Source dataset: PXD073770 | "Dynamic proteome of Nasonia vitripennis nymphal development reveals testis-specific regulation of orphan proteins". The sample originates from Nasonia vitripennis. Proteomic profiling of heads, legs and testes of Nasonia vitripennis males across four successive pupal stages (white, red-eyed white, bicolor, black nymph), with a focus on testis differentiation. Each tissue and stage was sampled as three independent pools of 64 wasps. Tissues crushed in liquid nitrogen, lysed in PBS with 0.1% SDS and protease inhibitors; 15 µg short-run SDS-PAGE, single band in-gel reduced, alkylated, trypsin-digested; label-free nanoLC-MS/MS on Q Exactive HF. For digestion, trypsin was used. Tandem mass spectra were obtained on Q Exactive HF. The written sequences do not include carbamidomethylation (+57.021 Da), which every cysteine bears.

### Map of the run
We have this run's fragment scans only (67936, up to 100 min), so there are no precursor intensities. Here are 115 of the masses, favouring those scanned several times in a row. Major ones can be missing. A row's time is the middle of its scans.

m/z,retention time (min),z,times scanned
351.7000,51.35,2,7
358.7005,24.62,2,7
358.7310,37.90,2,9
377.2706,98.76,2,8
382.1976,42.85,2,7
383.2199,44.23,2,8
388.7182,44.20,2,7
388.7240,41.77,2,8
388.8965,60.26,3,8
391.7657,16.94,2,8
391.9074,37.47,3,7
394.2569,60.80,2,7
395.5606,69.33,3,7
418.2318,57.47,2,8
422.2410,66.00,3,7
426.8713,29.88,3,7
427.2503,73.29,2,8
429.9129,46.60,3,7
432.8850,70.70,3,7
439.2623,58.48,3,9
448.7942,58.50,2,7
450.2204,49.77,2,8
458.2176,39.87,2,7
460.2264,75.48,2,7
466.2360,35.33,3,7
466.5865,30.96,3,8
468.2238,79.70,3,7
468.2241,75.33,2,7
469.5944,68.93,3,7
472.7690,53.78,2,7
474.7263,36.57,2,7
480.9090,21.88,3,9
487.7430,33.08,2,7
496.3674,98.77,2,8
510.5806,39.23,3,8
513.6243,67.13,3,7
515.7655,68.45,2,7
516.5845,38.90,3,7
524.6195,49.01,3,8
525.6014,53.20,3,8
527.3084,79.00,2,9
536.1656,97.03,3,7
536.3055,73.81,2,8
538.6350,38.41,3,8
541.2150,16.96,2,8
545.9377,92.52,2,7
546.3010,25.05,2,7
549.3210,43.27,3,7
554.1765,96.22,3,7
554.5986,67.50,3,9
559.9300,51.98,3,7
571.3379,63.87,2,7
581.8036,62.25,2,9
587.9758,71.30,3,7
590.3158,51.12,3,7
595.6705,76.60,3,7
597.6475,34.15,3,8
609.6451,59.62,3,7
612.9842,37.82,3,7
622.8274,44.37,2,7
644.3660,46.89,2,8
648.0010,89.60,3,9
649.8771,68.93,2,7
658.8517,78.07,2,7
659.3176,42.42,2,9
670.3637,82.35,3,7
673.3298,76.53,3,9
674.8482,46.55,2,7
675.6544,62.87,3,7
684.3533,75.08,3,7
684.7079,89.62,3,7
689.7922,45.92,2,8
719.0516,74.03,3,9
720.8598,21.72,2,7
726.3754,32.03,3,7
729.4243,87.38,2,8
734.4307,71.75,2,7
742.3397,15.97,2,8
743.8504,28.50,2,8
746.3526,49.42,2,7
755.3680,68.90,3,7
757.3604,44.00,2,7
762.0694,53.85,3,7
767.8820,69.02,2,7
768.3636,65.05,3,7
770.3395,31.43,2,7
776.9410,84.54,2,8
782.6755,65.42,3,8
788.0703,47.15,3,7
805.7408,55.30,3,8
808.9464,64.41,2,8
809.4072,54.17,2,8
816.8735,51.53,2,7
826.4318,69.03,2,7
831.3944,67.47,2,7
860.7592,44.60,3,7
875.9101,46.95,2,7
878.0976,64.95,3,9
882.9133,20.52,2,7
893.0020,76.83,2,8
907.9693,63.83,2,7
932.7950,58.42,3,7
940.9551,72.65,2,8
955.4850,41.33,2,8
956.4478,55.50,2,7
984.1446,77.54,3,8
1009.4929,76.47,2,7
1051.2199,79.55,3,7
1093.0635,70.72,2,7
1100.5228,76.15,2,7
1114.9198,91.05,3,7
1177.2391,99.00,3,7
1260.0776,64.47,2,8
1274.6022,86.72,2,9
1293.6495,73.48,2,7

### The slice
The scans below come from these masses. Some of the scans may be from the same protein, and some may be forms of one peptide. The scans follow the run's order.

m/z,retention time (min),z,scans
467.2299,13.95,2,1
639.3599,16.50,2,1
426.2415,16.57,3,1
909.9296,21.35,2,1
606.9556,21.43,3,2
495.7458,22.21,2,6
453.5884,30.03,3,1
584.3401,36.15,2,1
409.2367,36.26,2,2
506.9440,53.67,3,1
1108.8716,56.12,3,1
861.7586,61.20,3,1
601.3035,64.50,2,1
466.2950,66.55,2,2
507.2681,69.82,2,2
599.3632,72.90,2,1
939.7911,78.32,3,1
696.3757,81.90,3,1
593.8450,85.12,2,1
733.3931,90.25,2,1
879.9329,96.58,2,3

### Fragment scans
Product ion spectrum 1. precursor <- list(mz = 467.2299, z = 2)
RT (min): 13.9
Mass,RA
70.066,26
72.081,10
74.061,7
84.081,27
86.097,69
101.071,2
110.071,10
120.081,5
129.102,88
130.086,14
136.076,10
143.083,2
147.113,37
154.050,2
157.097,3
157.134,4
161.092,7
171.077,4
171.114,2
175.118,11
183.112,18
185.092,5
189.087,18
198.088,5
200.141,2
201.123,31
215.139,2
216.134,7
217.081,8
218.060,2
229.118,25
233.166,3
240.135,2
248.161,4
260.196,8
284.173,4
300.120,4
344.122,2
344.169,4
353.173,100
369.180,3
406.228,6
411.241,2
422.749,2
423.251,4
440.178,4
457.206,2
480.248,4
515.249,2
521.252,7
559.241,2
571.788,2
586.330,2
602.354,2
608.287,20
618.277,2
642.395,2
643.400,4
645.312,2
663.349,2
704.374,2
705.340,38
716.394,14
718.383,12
Possible peptides:
1. LDPSDSATK (prob. 0.99)
Fragment matches:
* 147.113 = y1
* 248.161 = y2
* 406.228 = y4
* 521.252 = y5
* 608.287 = y6
* 705.340 = y7
* 353.173 = y7++
* 229.118 = b2
* 129.102 = y1-H2O
* 130.086 = y1-NH3
* 344.169 = y7-H2O++
* 201.123 = a2
* 157.097 = PS-CO internal
* 185.092 = PS internal
* 300.120 = DPS internal
* 70.066 = P immonium
* 74.061 = T immonium
* 84.081 = K-NH3 immonium
* 86.097 = L/I immonium

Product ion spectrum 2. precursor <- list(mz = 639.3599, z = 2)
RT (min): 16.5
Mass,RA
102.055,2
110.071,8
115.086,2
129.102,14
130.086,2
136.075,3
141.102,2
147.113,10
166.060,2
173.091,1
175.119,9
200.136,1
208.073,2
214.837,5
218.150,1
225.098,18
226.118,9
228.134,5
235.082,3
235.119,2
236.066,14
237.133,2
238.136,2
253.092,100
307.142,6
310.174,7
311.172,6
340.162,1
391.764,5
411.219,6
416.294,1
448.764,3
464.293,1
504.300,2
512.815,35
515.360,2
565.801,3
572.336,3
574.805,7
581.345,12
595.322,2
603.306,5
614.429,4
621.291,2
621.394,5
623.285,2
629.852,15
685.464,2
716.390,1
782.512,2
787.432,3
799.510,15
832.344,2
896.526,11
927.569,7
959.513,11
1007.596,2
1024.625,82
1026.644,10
Possible peptides:
1. DHPQNAVVLRK isolated at M+1 (prob. 0.99)
Fragment matches:
* 147.113 = y1
* 416.294 = y3
* 515.360 = y4
* 614.429 = y5
* 685.464 = y6
* 799.510 = y7
* 927.569 = y8
* 464.293 = y8++
* 1024.625 = y9
* 512.815 = y9++
* 581.345 = y10++
* 253.092 = b2
* 565.801 = b10++
* 129.102 = y1-H2O
* 130.086 = y1-NH3
* 1007.596 = y9-NH3
* 504.300 = y9-NH3++
* 235.082 = b2-H2O
* 225.098 = a2
* 629.852 = precursor-H2O++
* 226.118 = PQ internal
* 235.119 = HP internal
* 340.162 = PQN internal
* 110.071 = H immonium

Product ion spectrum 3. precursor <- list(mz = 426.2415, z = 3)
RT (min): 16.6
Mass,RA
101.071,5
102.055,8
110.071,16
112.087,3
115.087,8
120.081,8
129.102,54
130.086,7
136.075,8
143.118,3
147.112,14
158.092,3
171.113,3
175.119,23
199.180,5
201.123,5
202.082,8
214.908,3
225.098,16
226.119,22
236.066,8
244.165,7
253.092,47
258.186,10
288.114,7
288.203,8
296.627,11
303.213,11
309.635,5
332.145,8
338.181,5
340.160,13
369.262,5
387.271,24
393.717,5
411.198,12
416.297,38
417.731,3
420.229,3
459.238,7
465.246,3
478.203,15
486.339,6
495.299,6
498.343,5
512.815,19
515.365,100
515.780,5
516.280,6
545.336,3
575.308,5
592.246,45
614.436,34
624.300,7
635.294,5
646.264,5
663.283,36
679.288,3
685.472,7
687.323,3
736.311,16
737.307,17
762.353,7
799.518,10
Possible peptides:
1. DHPQNAVVLRK (prob. 0.99)
Fragment matches:
* 147.112 = y1
* 303.213 = y2
* 416.297 = y3
* 515.365 = y4
* 258.186 = y4++
* 614.436 = y5
* 685.472 = y6
* 799.518 = y7
* 512.815 = y9++
* 253.092 = b2
* 478.203 = b4
* 592.246 = b5
* 296.627 = b5++
* 663.283 = b6
* 332.145 = b6++
* 762.353 = b7
* 129.102 = y1-H2O
* 130.086 = y1-NH3
* 498.343 = y4-NH3
* 288.114 = b5-NH3++
* 225.098 = a2
* 143.118 = AV-CO internal
* 171.113 = AV internal
* 226.119 = PQ internal
* 340.160 = PQN internal
* 369.262 = VLR internal
* 411.198 = PQNA internal
* 101.071 = Q immonium
* 110.071 = H immonium
* 112.087 = R-NH3 immonium

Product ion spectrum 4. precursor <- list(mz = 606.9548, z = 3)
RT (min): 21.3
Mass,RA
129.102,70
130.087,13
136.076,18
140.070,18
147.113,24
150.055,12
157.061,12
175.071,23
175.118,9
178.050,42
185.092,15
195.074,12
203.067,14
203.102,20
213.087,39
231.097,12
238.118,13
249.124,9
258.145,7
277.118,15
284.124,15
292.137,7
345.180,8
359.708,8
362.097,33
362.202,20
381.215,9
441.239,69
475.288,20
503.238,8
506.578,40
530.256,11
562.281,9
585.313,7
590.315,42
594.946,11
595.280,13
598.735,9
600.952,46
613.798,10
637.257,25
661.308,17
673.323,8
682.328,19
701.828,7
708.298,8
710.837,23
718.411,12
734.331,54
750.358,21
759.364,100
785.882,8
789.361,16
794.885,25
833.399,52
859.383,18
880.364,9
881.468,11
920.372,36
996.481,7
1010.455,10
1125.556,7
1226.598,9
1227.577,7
Possible peptides:
1. ETAPGHTEDYKDLSQK (prob. 0.99)
Fragment matches:
* 147.113 = y1
* 362.202 = y3
* 475.288 = y4
* 590.315 = y5
* 718.411 = y6
* 359.708 = y6++
* 881.468 = y7
* 441.239 = y7++
* 1226.598 = y10
* 613.798 = y10++
* 682.328 = y11++
* 710.837 = y12++
* 759.364 = y13++
* 506.578 = y13+++
* 794.885 = y14++
* 530.256 = y14+++
* 231.097 = b2
* 129.102 = y1-H2O
* 130.087 = y1-NH3
* 258.145 = y2-NH3
* 345.180 = y3-NH3
* 673.323 = y11-H2O++
* 701.828 = y12-H2O++
* 750.358 = y13-H2O++
* 785.882 = y14-H2O++
* 213.087 = b2-H2O
* 284.124 = b3-H2O
* 920.372 = b9-H2O
* 203.102 = a2
* 600.952 = precursor-H2O+++
* 637.257 = PGHTED internal
* 136.076 = Y immonium

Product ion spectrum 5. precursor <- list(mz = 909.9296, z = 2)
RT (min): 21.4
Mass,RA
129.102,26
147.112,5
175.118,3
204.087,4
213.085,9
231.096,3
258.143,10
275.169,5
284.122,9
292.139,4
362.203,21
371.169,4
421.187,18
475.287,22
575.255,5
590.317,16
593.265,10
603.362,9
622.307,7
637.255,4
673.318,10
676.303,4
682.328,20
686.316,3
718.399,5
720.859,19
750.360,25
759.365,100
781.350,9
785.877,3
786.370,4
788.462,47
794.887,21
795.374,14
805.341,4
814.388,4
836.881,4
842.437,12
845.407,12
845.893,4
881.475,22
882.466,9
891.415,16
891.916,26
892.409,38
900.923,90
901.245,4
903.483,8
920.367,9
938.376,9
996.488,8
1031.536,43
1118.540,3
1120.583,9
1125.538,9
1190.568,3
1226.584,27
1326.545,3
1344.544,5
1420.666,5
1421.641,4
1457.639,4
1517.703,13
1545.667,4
The same neutral mass as scan 4, in a different charge state and at about the same time. Recurring here: that scan's y4, y5, y6, y7, y10, y11++, y13++ and y14++.
Possible peptides:
1. ETAPGHTEDYKDLSQK (prob. 0.99)
Fragment matches:
* 147.112 = y1
* 275.169 = y2
* 362.203 = y3
* 475.287 = y4
* 590.317 = y5
* 718.399 = y6
* 881.475 = y7
* 996.488 = y8
* 1125.538 = y9
* 1226.584 = y10
* 682.328 = y11++
* 1420.666 = y12
* 1517.703 = y13
* 759.365 = y13++
* 794.887 = y14++
* 845.407 = y15++
* 231.096 = b2
* 593.265 = b6
* 938.376 = b9
* 1344.544 = b12
* 1457.639 = b13
* 836.881 = b15++
* 129.102 = y1-H2O
* 258.143 = y2-NH3
* 673.318 = y11-H2O++
* 750.360 = y13-H2O++
* 785.877 = y14-H2O++
* 786.370 = y14-NH3++
* 213.085 = b2-H2O
* 284.122 = b3-H2O
* 575.255 = b6-H2O
* 676.303 = b7-H2O
* 805.341 = b8-H2O
* 920.367 = b9-H2O
* 1326.545 = b12-H2O
* 900.923 = precursor-H2O++
* 292.139 = PGH internal
* 637.255 = PGHTED internal

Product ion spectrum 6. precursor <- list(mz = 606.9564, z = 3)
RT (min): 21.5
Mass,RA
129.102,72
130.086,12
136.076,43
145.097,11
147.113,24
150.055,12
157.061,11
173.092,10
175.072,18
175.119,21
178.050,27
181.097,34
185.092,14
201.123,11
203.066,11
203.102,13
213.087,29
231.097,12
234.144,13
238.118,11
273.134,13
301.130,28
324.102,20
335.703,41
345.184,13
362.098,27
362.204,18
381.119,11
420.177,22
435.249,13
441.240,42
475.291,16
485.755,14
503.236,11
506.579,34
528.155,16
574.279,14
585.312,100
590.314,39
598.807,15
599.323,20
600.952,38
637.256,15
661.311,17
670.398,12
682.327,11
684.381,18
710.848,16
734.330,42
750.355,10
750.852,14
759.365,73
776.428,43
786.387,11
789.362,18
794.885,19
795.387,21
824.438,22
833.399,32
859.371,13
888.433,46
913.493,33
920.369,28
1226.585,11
The same neutral mass as scan 5, at another charge and at about the same time. Recurring here: scan 5's y1, y3, y4, y5, y10, y11++, y13++ and y14++.
Possible peptides:
1. ETAPGHTEDYKDLSQK (prob. 0.98)
Fragment matches:
* 147.113 = y1
* 362.204 = y3
* 475.291 = y4
* 590.314 = y5
* 441.240 = y7++
* 1226.585 = y10
* 682.327 = y11++
* 710.848 = y12++
* 759.365 = y13++
* 506.579 = y13+++
* 794.885 = y14++
* 231.097 = b2
* 129.102 = y1-H2O
* 130.086 = y1-NH3
* 173.092 = y3-NH3++
* 750.355 = y13-H2O++
* 750.852 = y13-NH3++
* 213.087 = b2-H2O
* 920.369 = b9-H2O
* 203.102 = a2
* 600.952 = precursor-H2O+++
* 637.256 = PGHTED internal
* 136.076 = Y immonium
* 795.387 = y14++ isotope
Probably mixed in: YCGM[+15.9949]VPQGAGR, charge 2, m/z 606.27; its peaks: y1 175.119, b2 324.102, b3 381.119, b4 528.155, y6 585.312, y7 684.381, y9 888.433

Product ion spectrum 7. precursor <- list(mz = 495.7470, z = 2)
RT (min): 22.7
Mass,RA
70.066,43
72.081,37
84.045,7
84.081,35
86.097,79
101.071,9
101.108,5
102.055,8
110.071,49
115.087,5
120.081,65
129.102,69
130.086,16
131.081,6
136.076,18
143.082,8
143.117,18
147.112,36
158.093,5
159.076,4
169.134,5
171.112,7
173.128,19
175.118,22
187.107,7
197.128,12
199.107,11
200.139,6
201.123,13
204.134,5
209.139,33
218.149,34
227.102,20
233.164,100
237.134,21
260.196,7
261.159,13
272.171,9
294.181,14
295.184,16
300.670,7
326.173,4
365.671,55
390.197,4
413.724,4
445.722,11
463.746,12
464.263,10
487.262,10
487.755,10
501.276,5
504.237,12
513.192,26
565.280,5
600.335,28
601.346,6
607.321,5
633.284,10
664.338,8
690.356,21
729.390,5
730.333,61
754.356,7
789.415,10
Possible peptides:
1. FIPENGDAK (prob. 0.99)
Fragment matches:
* 147.112 = y1
* 218.149 = y2
* 390.197 = y4
* 504.237 = y5
* 633.284 = y6
* 730.333 = y7
* 365.671 = y7++
* 261.159 = b2
* 129.102 = y1-H2O
* 130.086 = y1-NH3
* 200.139 = y2-H2O
* 201.123 = y2-NH3
* 233.164 = a2
* 199.107 = PE-CO internal
* 227.102 = PE internal
* 513.192 = PENGD internal
* 70.066 = P immonium
* 84.045 = E-H2O immonium
* 84.081 = K-NH3 immonium
* 86.097 = L/I immonium
* 101.108 = K immonium
* 102.055 = E immonium
* 120.081 = F immonium

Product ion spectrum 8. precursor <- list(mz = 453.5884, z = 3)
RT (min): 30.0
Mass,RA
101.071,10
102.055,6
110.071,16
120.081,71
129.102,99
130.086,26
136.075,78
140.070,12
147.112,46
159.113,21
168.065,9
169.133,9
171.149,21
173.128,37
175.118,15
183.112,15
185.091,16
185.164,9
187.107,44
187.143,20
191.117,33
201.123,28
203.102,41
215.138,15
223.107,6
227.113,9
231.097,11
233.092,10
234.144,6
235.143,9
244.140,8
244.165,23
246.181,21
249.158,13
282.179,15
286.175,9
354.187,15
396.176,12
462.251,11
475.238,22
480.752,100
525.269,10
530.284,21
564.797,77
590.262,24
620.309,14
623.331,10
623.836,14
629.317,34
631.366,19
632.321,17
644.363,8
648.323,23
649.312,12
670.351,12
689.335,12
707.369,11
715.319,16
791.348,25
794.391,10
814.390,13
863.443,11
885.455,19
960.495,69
Possible peptides:
1. LSVVPSKDASEVK (prob. 0.99)
Fragment matches:
* 147.112 = y1
* 246.181 = y2
* 462.251 = y4
* 648.323 = y6
* 863.443 = y8
* 960.495 = y9
* 480.752 = y9++
* 530.284 = y10++
* 623.331 = y12++
* 201.123 = b2
* 129.102 = y1-H2O
* 130.086 = y1-NH3
* 183.112 = b2-H2O
* 282.179 = b3-H2O
* 173.128 = a2
* 286.175 = SVV internal
* 102.055 = E immonium
* 623.836 = y12++ isotope
Probably mixed in: TESRPVVDNWR, charge 3, m/z 453.56; its peaks: y1 175.118, b2 231.097, y3 475.238, y4 590.262, b6 670.351, y5 689.335, y7 885.455

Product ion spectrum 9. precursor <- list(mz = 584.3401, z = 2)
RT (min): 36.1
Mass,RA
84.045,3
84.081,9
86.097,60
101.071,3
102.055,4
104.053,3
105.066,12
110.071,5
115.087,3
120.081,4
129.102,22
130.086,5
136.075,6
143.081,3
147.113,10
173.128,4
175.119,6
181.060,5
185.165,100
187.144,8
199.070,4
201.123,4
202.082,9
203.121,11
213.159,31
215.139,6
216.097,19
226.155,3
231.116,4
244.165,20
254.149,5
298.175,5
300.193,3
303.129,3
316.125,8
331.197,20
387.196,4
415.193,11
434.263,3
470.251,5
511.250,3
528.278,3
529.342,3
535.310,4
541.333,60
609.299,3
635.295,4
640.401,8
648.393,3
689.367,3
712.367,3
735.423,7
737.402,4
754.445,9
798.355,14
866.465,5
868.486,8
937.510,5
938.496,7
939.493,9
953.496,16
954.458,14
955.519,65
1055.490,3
Possible peptides:
1. VISNNVPISPK (prob. 0.99)
Fragment matches:
* 147.113 = y1
* 244.165 = y2
* 331.197 = y3
* 541.333 = y5
* 640.401 = y6
* 754.445 = y7
* 868.486 = y8
* 955.519 = y9
* 213.159 = b2
* 300.193 = b3
* 528.278 = b5
* 129.102 = y1-H2O
* 130.086 = y1-NH3
* 226.155 = y2-H2O
* 937.510 = y9-H2O
* 938.496 = y9-NH3
* 511.250 = b5-NH3
* 185.165 = a2
* 173.128 = IS-CO internal
* 201.123 = IS internal
* 202.082 = SN internal
* 298.175 = PIS internal
* 316.125 = SNN internal
* 415.193 = SNNV internal
* 84.081 = K-NH3 immonium
* 86.097 = L/I immonium

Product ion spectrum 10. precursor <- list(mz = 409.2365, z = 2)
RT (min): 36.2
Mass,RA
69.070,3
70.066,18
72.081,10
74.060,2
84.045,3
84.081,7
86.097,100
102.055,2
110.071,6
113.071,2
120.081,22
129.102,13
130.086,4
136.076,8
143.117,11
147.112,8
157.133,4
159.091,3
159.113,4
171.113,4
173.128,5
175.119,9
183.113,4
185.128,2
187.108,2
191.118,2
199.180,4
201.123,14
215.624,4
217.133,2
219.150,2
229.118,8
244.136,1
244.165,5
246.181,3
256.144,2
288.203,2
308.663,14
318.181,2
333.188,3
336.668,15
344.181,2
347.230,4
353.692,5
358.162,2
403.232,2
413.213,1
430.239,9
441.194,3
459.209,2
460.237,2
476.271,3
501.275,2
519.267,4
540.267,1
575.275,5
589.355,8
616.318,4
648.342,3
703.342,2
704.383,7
Possible peptides:
1. IDIETVK (prob. 0.98)
Fragment matches:
* 147.112 = y1
* 246.181 = y2
* 347.230 = y3
* 476.271 = y4
* 589.355 = y5
* 704.383 = y6
* 229.118 = b2
* 129.102 = y1-H2O
* 130.086 = y1-NH3
* 344.181 = y6-NH3++
* 201.123 = a2
* 358.162 = DIE internal
* 459.209 = DIET internal
* 72.081 = V immonium
* 74.060 = T immonium
* 84.045 = E-H2O immonium
* 84.081 = K-NH3 immonium
* 86.097 = L/I immonium
* 102.055 = E immonium
Probably mixed in: GIFAPGTR, charge 2, m/z 409.73; its peaks: b2 171.113, y1 175.119, b3 318.181, y3 333.188, y4 430.239, y5 501.275, y6 648.342

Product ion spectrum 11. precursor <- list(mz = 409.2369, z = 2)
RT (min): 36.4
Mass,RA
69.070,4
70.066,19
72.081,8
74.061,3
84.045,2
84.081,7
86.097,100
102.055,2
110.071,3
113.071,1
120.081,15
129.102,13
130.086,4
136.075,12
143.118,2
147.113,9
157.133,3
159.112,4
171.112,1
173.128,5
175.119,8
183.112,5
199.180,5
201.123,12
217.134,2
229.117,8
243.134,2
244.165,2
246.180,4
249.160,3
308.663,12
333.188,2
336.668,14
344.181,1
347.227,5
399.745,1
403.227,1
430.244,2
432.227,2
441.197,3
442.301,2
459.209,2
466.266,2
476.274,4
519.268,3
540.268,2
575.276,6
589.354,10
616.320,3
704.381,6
Same precursor as scan 10 and at about the same time. Shared peaks include scan 10's b2, y1, y2, y3, y4, y5 and y6.
Possible peptides:
1. IDIETVK (prob. 0.99)
Fragment matches:
* 147.113 = y1
* 246.180 = y2
* 347.227 = y3
* 476.274 = y4
* 589.354 = y5
* 704.381 = y6
* 229.117 = b2
* 129.102 = y1-H2O
* 130.086 = y1-NH3
* 344.181 = y6-NH3++
* 201.123 = a2
* 243.134 = IE internal
* 459.209 = DIET internal
* 72.081 = V immonium
* 74.061 = T immonium
* 84.045 = E-H2O immonium
* 84.081 = K-NH3 immonium
* 86.097 = L/I immonium
* 102.055 = E immonium

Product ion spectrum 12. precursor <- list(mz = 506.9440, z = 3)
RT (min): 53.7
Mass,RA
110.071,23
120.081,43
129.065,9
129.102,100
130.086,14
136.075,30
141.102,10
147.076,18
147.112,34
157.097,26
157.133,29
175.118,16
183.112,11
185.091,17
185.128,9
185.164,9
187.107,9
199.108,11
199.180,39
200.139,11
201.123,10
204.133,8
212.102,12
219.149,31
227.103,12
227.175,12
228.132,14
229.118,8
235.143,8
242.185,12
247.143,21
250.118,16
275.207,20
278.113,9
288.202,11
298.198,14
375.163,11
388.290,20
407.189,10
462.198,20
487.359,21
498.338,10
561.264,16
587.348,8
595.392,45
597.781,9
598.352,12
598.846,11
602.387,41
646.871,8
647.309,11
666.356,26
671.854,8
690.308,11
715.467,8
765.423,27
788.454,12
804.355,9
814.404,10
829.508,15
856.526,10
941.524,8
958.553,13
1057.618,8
Possible peptides:
1. SPNYVENLDVLKK (prob. 0.99)
Fragment matches:
* 147.112 = y1
* 275.207 = y2
* 388.290 = y3
* 487.359 = y4
* 602.387 = y5
* 715.467 = y6
* 829.508 = y7
* 958.553 = y8
* 1057.618 = y9
* 185.091 = b2
* 462.198 = b4
* 561.264 = b5
* 690.308 = b6
* 804.355 = b7
* 129.102 = y1-H2O
* 130.086 = y1-NH3
* 941.524 = y8-NH3
* 157.097 = a2
* 375.163 = PNY internal
* 136.075 = Y immonium

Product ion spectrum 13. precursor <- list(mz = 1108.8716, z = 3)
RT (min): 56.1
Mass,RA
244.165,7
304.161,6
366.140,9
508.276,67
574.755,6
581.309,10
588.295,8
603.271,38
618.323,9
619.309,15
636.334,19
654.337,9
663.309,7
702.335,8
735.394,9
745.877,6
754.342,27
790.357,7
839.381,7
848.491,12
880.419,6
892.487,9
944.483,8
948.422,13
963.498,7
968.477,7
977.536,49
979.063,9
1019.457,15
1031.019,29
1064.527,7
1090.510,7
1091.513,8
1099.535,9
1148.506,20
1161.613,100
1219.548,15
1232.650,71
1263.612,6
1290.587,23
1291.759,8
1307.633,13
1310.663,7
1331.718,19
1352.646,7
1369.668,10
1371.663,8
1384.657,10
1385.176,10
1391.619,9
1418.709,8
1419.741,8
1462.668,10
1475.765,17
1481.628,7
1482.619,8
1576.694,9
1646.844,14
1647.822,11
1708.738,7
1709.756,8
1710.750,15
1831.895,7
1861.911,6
Possible peptides:
1. SGSKLDSDSAAEAATANTGNGSVAPTDLVQPTYK isolated at M+1 (prob. 0.90)
2. SGSKLDSDSAAEAATANTGN[+0.9840]GSVAPTDLVQPTYK (prob. 0.10)
Fragment matches under the best match:
* 508.276 = y4
* 636.334 = y5
* 735.394 = y6
* 848.491 = y7
* 963.498 = y8
* 1161.613 = y10
* 581.309 = y10++
* 1232.650 = y11
* 1331.718 = y12
* 1475.765 = y14
* 1646.844 = y16
* 1861.911 = y18
* 588.295 = b6
* 790.357 = b8
* 948.422 = b10
* 1019.457 = b11
* 1148.506 = b12
* 574.755 = b12++
* 1219.548 = b13
* 1290.587 = b14
* 1391.619 = b15
* 1462.668 = b16
* 1576.694 = b17
* 839.381 = b18++
* 618.323 = y5-H2O
* 619.309 = y5-NH3

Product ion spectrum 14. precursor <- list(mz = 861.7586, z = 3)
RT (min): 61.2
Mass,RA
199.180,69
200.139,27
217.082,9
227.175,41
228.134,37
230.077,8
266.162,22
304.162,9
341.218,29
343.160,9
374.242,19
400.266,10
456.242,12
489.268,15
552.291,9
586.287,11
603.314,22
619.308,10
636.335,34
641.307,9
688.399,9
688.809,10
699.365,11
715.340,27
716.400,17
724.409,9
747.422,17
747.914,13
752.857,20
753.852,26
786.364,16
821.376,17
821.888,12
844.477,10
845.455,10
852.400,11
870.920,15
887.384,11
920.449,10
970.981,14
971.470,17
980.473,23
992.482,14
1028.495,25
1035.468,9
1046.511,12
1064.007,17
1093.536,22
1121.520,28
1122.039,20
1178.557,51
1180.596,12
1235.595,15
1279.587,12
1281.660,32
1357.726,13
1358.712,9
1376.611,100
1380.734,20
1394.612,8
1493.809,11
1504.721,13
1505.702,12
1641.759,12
Possible peptides:
1. ILNDADTVVHKPGTSFGDYFTER isolated at M+1 (prob. 0.99)
Fragment matches:
* 304.162 = y2
* 715.340 = y5
* 887.384 = y7
* 1376.611 = y12
* 688.809 = y12++
* 1504.721 = y13
* 752.857 = y13++
* 1641.759 = y14
* 821.376 = y14++
* 870.920 = y15++
* 920.449 = y16++
* 970.981 = y17++
* 1028.495 = y18++
* 1064.007 = y19++
* 1121.520 = y20++
* 1178.557 = y21++
* 227.175 = b2
* 341.218 = b3
* 456.242 = b4
* 199.180 = a2
* 200.139 = LN-CO internal
* 217.082 = DT internal
* 228.134 = LN internal
* 230.077 = ND internal
* 266.162 = HK internal
* 343.160 = LND internal

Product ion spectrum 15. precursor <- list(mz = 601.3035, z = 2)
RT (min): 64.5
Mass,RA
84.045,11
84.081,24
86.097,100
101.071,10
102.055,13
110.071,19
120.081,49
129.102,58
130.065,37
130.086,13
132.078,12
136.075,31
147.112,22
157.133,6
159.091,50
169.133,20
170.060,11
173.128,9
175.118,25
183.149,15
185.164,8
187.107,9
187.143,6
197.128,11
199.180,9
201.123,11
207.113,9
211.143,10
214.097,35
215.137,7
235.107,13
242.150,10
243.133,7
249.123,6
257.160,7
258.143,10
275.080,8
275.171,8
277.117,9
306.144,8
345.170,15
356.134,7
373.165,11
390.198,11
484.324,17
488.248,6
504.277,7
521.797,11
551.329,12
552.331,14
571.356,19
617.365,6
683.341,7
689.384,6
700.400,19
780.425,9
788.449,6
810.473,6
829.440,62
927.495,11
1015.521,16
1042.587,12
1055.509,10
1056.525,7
Possible peptides:
1. WWEESPIVR (prob. 0.99)
Fragment matches:
* 175.118 = y1
* 484.324 = y4
* 571.356 = y5
* 700.400 = y6
* 829.440 = y7
* 1015.521 = y8
* 373.165 = b2
* 257.160 = y2-NH3
* 345.170 = a2
* 84.045 = E-H2O immonium
* 86.097 = L/I immonium
* 102.055 = E immonium
* 159.091 = W immonium

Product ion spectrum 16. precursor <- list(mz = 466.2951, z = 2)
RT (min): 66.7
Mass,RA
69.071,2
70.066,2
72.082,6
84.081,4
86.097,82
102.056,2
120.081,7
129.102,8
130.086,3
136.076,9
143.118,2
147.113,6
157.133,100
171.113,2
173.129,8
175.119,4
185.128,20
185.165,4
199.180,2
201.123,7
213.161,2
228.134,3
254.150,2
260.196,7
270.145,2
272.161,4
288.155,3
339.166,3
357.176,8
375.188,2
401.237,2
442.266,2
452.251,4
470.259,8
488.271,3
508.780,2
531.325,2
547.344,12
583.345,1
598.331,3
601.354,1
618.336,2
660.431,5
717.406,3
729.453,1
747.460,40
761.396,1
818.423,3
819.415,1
Possible peptides:
1. AISLSSIIK (prob. 0.99)
Fragment matches:
* 147.113 = y1
* 260.196 = y2
* 547.344 = y5
* 660.431 = y6
* 747.460 = y7
* 185.128 = b2
* 272.161 = b3
* 129.102 = y1-H2O
* 130.086 = y1-NH3
* 729.453 = y7-H2O
* 254.150 = b3-H2O
* 157.133 = a2
* 173.129 = IS-CO internal
* 201.123 = IS internal
* 270.145 = SLS-H2O internal
* 288.155 = SLS internal
* 375.188 = SLSS internal
* 401.237 = ISLS internal
* 84.081 = K-NH3 immonium
* 86.097 = L/I immonium

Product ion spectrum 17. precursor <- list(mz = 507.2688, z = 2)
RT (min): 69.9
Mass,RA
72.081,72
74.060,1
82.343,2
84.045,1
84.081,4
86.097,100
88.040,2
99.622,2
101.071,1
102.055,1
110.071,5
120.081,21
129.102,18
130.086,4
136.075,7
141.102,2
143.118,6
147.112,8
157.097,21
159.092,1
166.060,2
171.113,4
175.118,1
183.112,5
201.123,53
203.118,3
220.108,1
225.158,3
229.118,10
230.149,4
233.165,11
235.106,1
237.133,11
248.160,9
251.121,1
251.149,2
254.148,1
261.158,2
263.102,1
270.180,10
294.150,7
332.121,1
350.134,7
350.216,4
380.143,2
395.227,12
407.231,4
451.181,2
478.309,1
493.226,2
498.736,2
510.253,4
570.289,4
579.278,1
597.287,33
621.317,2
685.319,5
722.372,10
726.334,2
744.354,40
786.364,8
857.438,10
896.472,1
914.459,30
Possible peptides:
1. VGLFSDFTK (prob. 0.99)
Fragment matches:
* 147.112 = y1
* 248.160 = y2
* 395.227 = y3
* 510.253 = y4
* 597.287 = y5
* 744.354 = y6
* 857.438 = y7
* 914.459 = y8
* 157.097 = b2
* 270.180 = b3
* 130.086 = y1-NH3
* 230.149 = y2-H2O
* 493.226 = y4-NH3
* 579.278 = y5-H2O
* 129.102 = a2
* 143.118 = GL-CO internal
* 171.113 = GL internal
* 233.165 = LF-CO internal
* 235.106 = FS internal
* 261.158 = LF internal
* 263.102 = DF internal
* 332.121 = FSD-H2O internal
* 350.134 = FSD internal
* 451.181 = SDFT internal
* 72.081 = V immonium
* 74.060 = T immonium
* 84.081 = K-NH3 immonium
* 86.097 = L/I immonium
* 88.040 = D immonium
* 120.081 = F immonium

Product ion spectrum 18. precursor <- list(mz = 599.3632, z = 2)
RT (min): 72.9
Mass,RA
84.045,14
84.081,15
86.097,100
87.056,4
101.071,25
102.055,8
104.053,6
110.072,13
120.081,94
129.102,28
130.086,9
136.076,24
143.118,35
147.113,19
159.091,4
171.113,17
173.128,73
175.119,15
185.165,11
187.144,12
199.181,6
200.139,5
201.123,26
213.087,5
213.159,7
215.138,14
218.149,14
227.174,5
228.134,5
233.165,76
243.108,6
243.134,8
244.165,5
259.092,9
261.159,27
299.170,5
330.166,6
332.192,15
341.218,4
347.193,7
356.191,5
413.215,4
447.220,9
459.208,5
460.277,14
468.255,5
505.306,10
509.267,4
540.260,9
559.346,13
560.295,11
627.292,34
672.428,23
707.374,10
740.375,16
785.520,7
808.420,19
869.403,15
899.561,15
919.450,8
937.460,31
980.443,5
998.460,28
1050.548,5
Possible peptides:
1. GLQNILVLEAK (prob. 0.99)
Fragment matches:
* 147.113 = y1
* 218.149 = y2
* 347.193 = y3
* 460.277 = y4
* 559.346 = y5
* 672.428 = y6
* 785.520 = y7
* 899.561 = y8
* 171.113 = b2
* 299.170 = b3
* 413.215 = b4
* 129.102 = y1-H2O
* 130.086 = y1-NH3
* 200.139 = y2-H2O
* 201.123 = y2-NH3
* 330.166 = y3-NH3
* 505.306 = y9-H2O++
* 509.267 = b5-NH3
* 143.118 = a2
* 341.218 = NIL internal
* 356.191 = LQN internal
* 84.045 = E-H2O immonium
* 84.081 = K-NH3 immonium
* 86.097 = L/I immonium
* 87.056 = N immonium
* 101.071 = Q immonium
* 102.055 = E immonium
Probably mixed in: FLETFLDGQK, charge 2, m/z 599.31; its peaks: b2 261.159, y3 332.192, y4 447.220, y6 707.374, y7 808.420, y8 937.460, y9 1050.548

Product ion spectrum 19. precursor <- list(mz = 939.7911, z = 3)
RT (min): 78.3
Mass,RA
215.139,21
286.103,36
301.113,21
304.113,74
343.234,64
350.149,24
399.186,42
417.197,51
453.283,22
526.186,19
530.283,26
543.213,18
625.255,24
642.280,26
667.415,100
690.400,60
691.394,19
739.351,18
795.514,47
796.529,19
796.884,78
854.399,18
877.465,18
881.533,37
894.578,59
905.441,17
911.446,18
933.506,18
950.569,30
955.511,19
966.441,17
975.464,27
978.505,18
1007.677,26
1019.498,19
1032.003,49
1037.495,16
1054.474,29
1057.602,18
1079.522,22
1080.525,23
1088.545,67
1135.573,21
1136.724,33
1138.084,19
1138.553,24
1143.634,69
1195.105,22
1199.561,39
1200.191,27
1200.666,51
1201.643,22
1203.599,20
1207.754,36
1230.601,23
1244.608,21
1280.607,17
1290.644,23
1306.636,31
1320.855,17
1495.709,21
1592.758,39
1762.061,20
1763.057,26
Possible peptides:
1. ANDQNVILELDPNHSSDQHPWFLK (prob. 0.99)
Fragment matches:
* 690.400 = y5
* 955.511 = y7
* 1244.608 = y10
* 1495.709 = y12
* 1592.758 = y13
* 796.884 = y13++
* 854.399 = y14++
* 975.464 = y16++
* 1032.003 = y17++
* 1088.545 = y18++
* 1138.084 = y19++
* 1195.105 = y20++
* 301.113 = b3
* 543.213 = b5
* 642.280 = b6
* 739.351 = y12-H2O++
* 966.441 = y16-H2O++
* 1079.522 = y18-H2O++
* 526.186 = b5-NH3
* 625.255 = b6-NH3
Probably mixed in: SDTLLGDSQHPSASVLAEIVKPNIPVK, charge 3, m/z 939.18; its peaks: b3 304.113, y3 343.234, b4 417.197, b5 530.283, y6 667.415, y7 795.514, y8 894.578, b10 1054.474

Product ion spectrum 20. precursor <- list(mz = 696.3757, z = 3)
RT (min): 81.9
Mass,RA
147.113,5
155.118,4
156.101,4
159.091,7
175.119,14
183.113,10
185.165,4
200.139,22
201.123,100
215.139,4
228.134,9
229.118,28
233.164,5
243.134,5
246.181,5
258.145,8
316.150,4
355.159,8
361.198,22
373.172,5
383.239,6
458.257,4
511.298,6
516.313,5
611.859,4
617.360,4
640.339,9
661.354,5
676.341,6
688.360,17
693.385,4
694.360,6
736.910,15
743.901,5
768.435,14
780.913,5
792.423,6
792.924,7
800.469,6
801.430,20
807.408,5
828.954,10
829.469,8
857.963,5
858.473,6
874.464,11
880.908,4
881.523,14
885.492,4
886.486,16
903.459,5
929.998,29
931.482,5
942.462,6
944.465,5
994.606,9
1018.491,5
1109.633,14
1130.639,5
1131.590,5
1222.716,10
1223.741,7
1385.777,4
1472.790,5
Possible peptides:
1. DLSGLESYLDILKEQHVK (prob. 0.99)
Fragment matches:
* 147.113 = y1
* 246.181 = y2
* 383.239 = y3
* 511.298 = y4
* 640.339 = y5
* 768.435 = y6
* 881.523 = y7
* 994.606 = y8
* 1109.633 = y9
* 1222.716 = y10
* 611.859 = y10++
* 1385.777 = y11
* 693.385 = y11++
* 736.910 = y12++
* 801.430 = y13++
* 857.963 = y14++
* 886.486 = y15++
* 929.998 = y16++
* 229.118 = b2
* 316.150 = b3
* 373.172 = b4
* 792.423 = y13-H2O++
* 792.924 = y13-NH3++
* 355.159 = b4-H2O
* 201.123 = a2
* 215.139 = LE-CO internal
* 243.134 = LE internal
* 258.145 = KE internal
* 858.473 = y14++ isotope

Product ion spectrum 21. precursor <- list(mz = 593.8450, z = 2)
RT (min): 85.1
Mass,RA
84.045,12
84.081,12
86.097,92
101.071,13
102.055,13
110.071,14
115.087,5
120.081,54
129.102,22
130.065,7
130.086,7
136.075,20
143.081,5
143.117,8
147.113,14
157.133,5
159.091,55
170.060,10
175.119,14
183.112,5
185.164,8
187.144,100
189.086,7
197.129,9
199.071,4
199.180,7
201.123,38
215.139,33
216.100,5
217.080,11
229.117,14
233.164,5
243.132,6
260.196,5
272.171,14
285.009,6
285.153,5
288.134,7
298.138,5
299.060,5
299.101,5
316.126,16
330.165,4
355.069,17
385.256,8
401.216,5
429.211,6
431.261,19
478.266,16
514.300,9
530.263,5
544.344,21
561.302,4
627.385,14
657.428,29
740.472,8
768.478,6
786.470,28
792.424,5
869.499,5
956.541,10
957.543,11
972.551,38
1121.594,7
Possible peptides:
1. TLWEILGNLK (prob. 0.99)
Fragment matches:
* 147.113 = y1
* 260.196 = y2
* 431.261 = y4
* 544.344 = y5
* 657.428 = y6
* 786.470 = y7
* 972.551 = y8
* 215.139 = b2
* 401.216 = b3
* 530.263 = b4
* 129.102 = y1-H2O
* 130.086 = y1-NH3
* 478.266 = y8-NH3++
* 197.129 = b2-H2O
* 187.144 = a2
* 243.132 = EI internal
* 285.153 = LGN internal
* 288.134 = WE-CO internal
* 316.126 = WE internal
* 429.211 = LWE internal
* 84.045 = E-H2O immonium
* 84.081 = K-NH3 immonium
* 86.097 = L/I immonium
* 102.055 = E immonium
* 159.091 = W immonium

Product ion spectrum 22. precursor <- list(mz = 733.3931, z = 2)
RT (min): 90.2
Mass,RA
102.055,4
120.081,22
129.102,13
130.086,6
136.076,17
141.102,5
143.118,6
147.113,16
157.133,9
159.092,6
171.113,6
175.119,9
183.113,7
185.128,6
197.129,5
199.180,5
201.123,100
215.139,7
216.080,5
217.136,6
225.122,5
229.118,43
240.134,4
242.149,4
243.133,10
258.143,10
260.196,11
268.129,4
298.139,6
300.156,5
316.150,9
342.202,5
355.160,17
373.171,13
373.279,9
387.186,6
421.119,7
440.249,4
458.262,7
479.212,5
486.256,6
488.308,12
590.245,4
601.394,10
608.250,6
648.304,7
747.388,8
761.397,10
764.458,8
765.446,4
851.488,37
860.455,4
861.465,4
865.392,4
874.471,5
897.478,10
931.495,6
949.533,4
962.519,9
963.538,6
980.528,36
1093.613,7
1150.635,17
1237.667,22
Against scan 20, the neutral mass is about 621.33 Da lighter. Shared peaks include scan 20's b2, b3, b4 and y1. Moved by the same mass: that scan's y7 to 260.196 (y2 here), y8 to 373.279 (y3 here), y9 to 488.308 (y4 here), y10 to 601.394 (y5 here), y11 to 764.458 (y6 here).
Possible peptides:
1. DLSGLESYLDILK (prob. 0.99)
Fragment matches:
* 147.113 = y1
* 260.196 = y2
* 373.279 = y3
* 488.308 = y4
* 601.394 = y5
* 764.458 = y6
* 851.488 = y7
* 980.528 = y8
* 1093.613 = y9
* 1150.635 = y10
* 1237.667 = y11
* 229.118 = b2
* 316.150 = b3
* 373.171 = b4
* 486.256 = b5
* 865.392 = b8
* 129.102 = y1-H2O
* 130.086 = y1-NH3
* 962.519 = y8-H2O
* 298.139 = b3-H2O
* 355.160 = b4-H2O
* 201.123 = a2
* 458.262 = a5
* 143.118 = GL-CO internal
* 171.113 = GL internal
* 215.139 = LE-CO internal
* 225.122 = LE-H2O internal
* 240.134 = LSG-H2O internal
* 243.133 = LE internal
* 258.143 = LSG internal
* 300.156 = GLE internal
* 342.202 = LDI internal
* 387.186 = SGLE internal
* 479.212 = SYLD internal
* 102.055 = E immonium
* 136.076 = Y immonium

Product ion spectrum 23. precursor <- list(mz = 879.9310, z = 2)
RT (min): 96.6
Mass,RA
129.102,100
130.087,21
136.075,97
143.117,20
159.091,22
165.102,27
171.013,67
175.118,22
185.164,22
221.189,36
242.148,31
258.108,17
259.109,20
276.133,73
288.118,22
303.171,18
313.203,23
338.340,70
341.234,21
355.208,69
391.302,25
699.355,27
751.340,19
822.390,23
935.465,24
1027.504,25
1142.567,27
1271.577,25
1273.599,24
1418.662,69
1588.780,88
Possible peptides: unidentified

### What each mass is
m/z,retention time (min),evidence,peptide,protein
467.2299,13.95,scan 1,LDPSDSATK,alpha-glucosidase (A0A7M7GDQ7)
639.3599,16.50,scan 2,DHPQNAVVLRK isolated at M+1,alpha-glucosidase (A0A7M7GDQ7)
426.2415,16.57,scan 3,DHPQNAVVLRK,alpha-glucosidase (A0A7M7GDQ7)
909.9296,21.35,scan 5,ETAPGHTEDYKDLSQK,alpha-glucosidase (A0A7M7GDQ7)
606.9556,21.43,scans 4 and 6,ETAPGHTEDYKDLSQK,alpha-glucosidase (A0A7M7GDQ7)
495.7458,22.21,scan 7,FIPENGDAK,alpha-glucosidase (A0A7M7GDQ7)
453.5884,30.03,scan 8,LSVVPSKDASEVK,alpha-glucosidase (A0A7M7GDQ7)
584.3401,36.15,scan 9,VISNNVPISPK,alpha-glucosidase (A0A7M7GDQ7)
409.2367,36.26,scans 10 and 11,IDIETVK,alpha-glucosidase (A0A7M7GDQ7)
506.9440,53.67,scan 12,SPNYVENLDVLKK,alpha-glucosidase (A0A7M7GDQ7)
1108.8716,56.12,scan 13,SGSKLDSDSAAEAATANTGNGSVAPTDLVQPTYK isolated at M+1,alpha-glucosidase (A0A7M7GDQ7)
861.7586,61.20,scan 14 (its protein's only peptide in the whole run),ILNDADTVVHKPGTSFGDYFTER isolated at M+1,Amine oxidase domain-containing protein (A0A7M7G359) (rests on one peptide)
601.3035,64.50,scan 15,WWEESPIVR,alpha-glucosidase (A0A7M7GDQ7)
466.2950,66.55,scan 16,AISLSSIIK,alpha-glucosidase (A0A7M7GDQ7)
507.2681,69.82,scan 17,VGLFSDFTK,alpha-glucosidase (A0A7M7GDQ7)
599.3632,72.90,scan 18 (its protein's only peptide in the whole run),GLQNILVLEAK,Amine oxidase domain-containing protein (A0A7M7G359) (rests on one peptide)
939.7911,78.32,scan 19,ANDQNVILELDPNHSSDQHPWFLK,alpha-glucosidase (A0A7M7GDQ7)
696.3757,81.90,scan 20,DLSGLESYLDILKEQHVK,alpha-glucosidase (A0A7M7GDQ7)
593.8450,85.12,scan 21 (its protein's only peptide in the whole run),TLWEILGNLK,"28S ribosomal protein S34, mitochondrial (A0A7M7IQJ9) (rests on one peptide)"
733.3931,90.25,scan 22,DLSGLESYLDILK,alpha-glucosidase (A0A7M7GDQ7)
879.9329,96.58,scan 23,not assigned,-

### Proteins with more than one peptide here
- Scans 1, 2, 3, 4, 5, 6, 7, 8, 9, 10, 11, 12, 13, 15, 16, 17, 19, 20 and 22: 15 peptides of alpha-glucosidase (A0A7M7GDQ7). These scans cover residues 5-38, 89-117, 177-246, 253-276, 404-414 and 606-629 of its 641 residues.
- Scans 14 and 18: 2 peptides of Amine oxidase domain-containing protein (A0A7M7G359). These scans cover residues 27-37 and 116-138 of its 481 residues.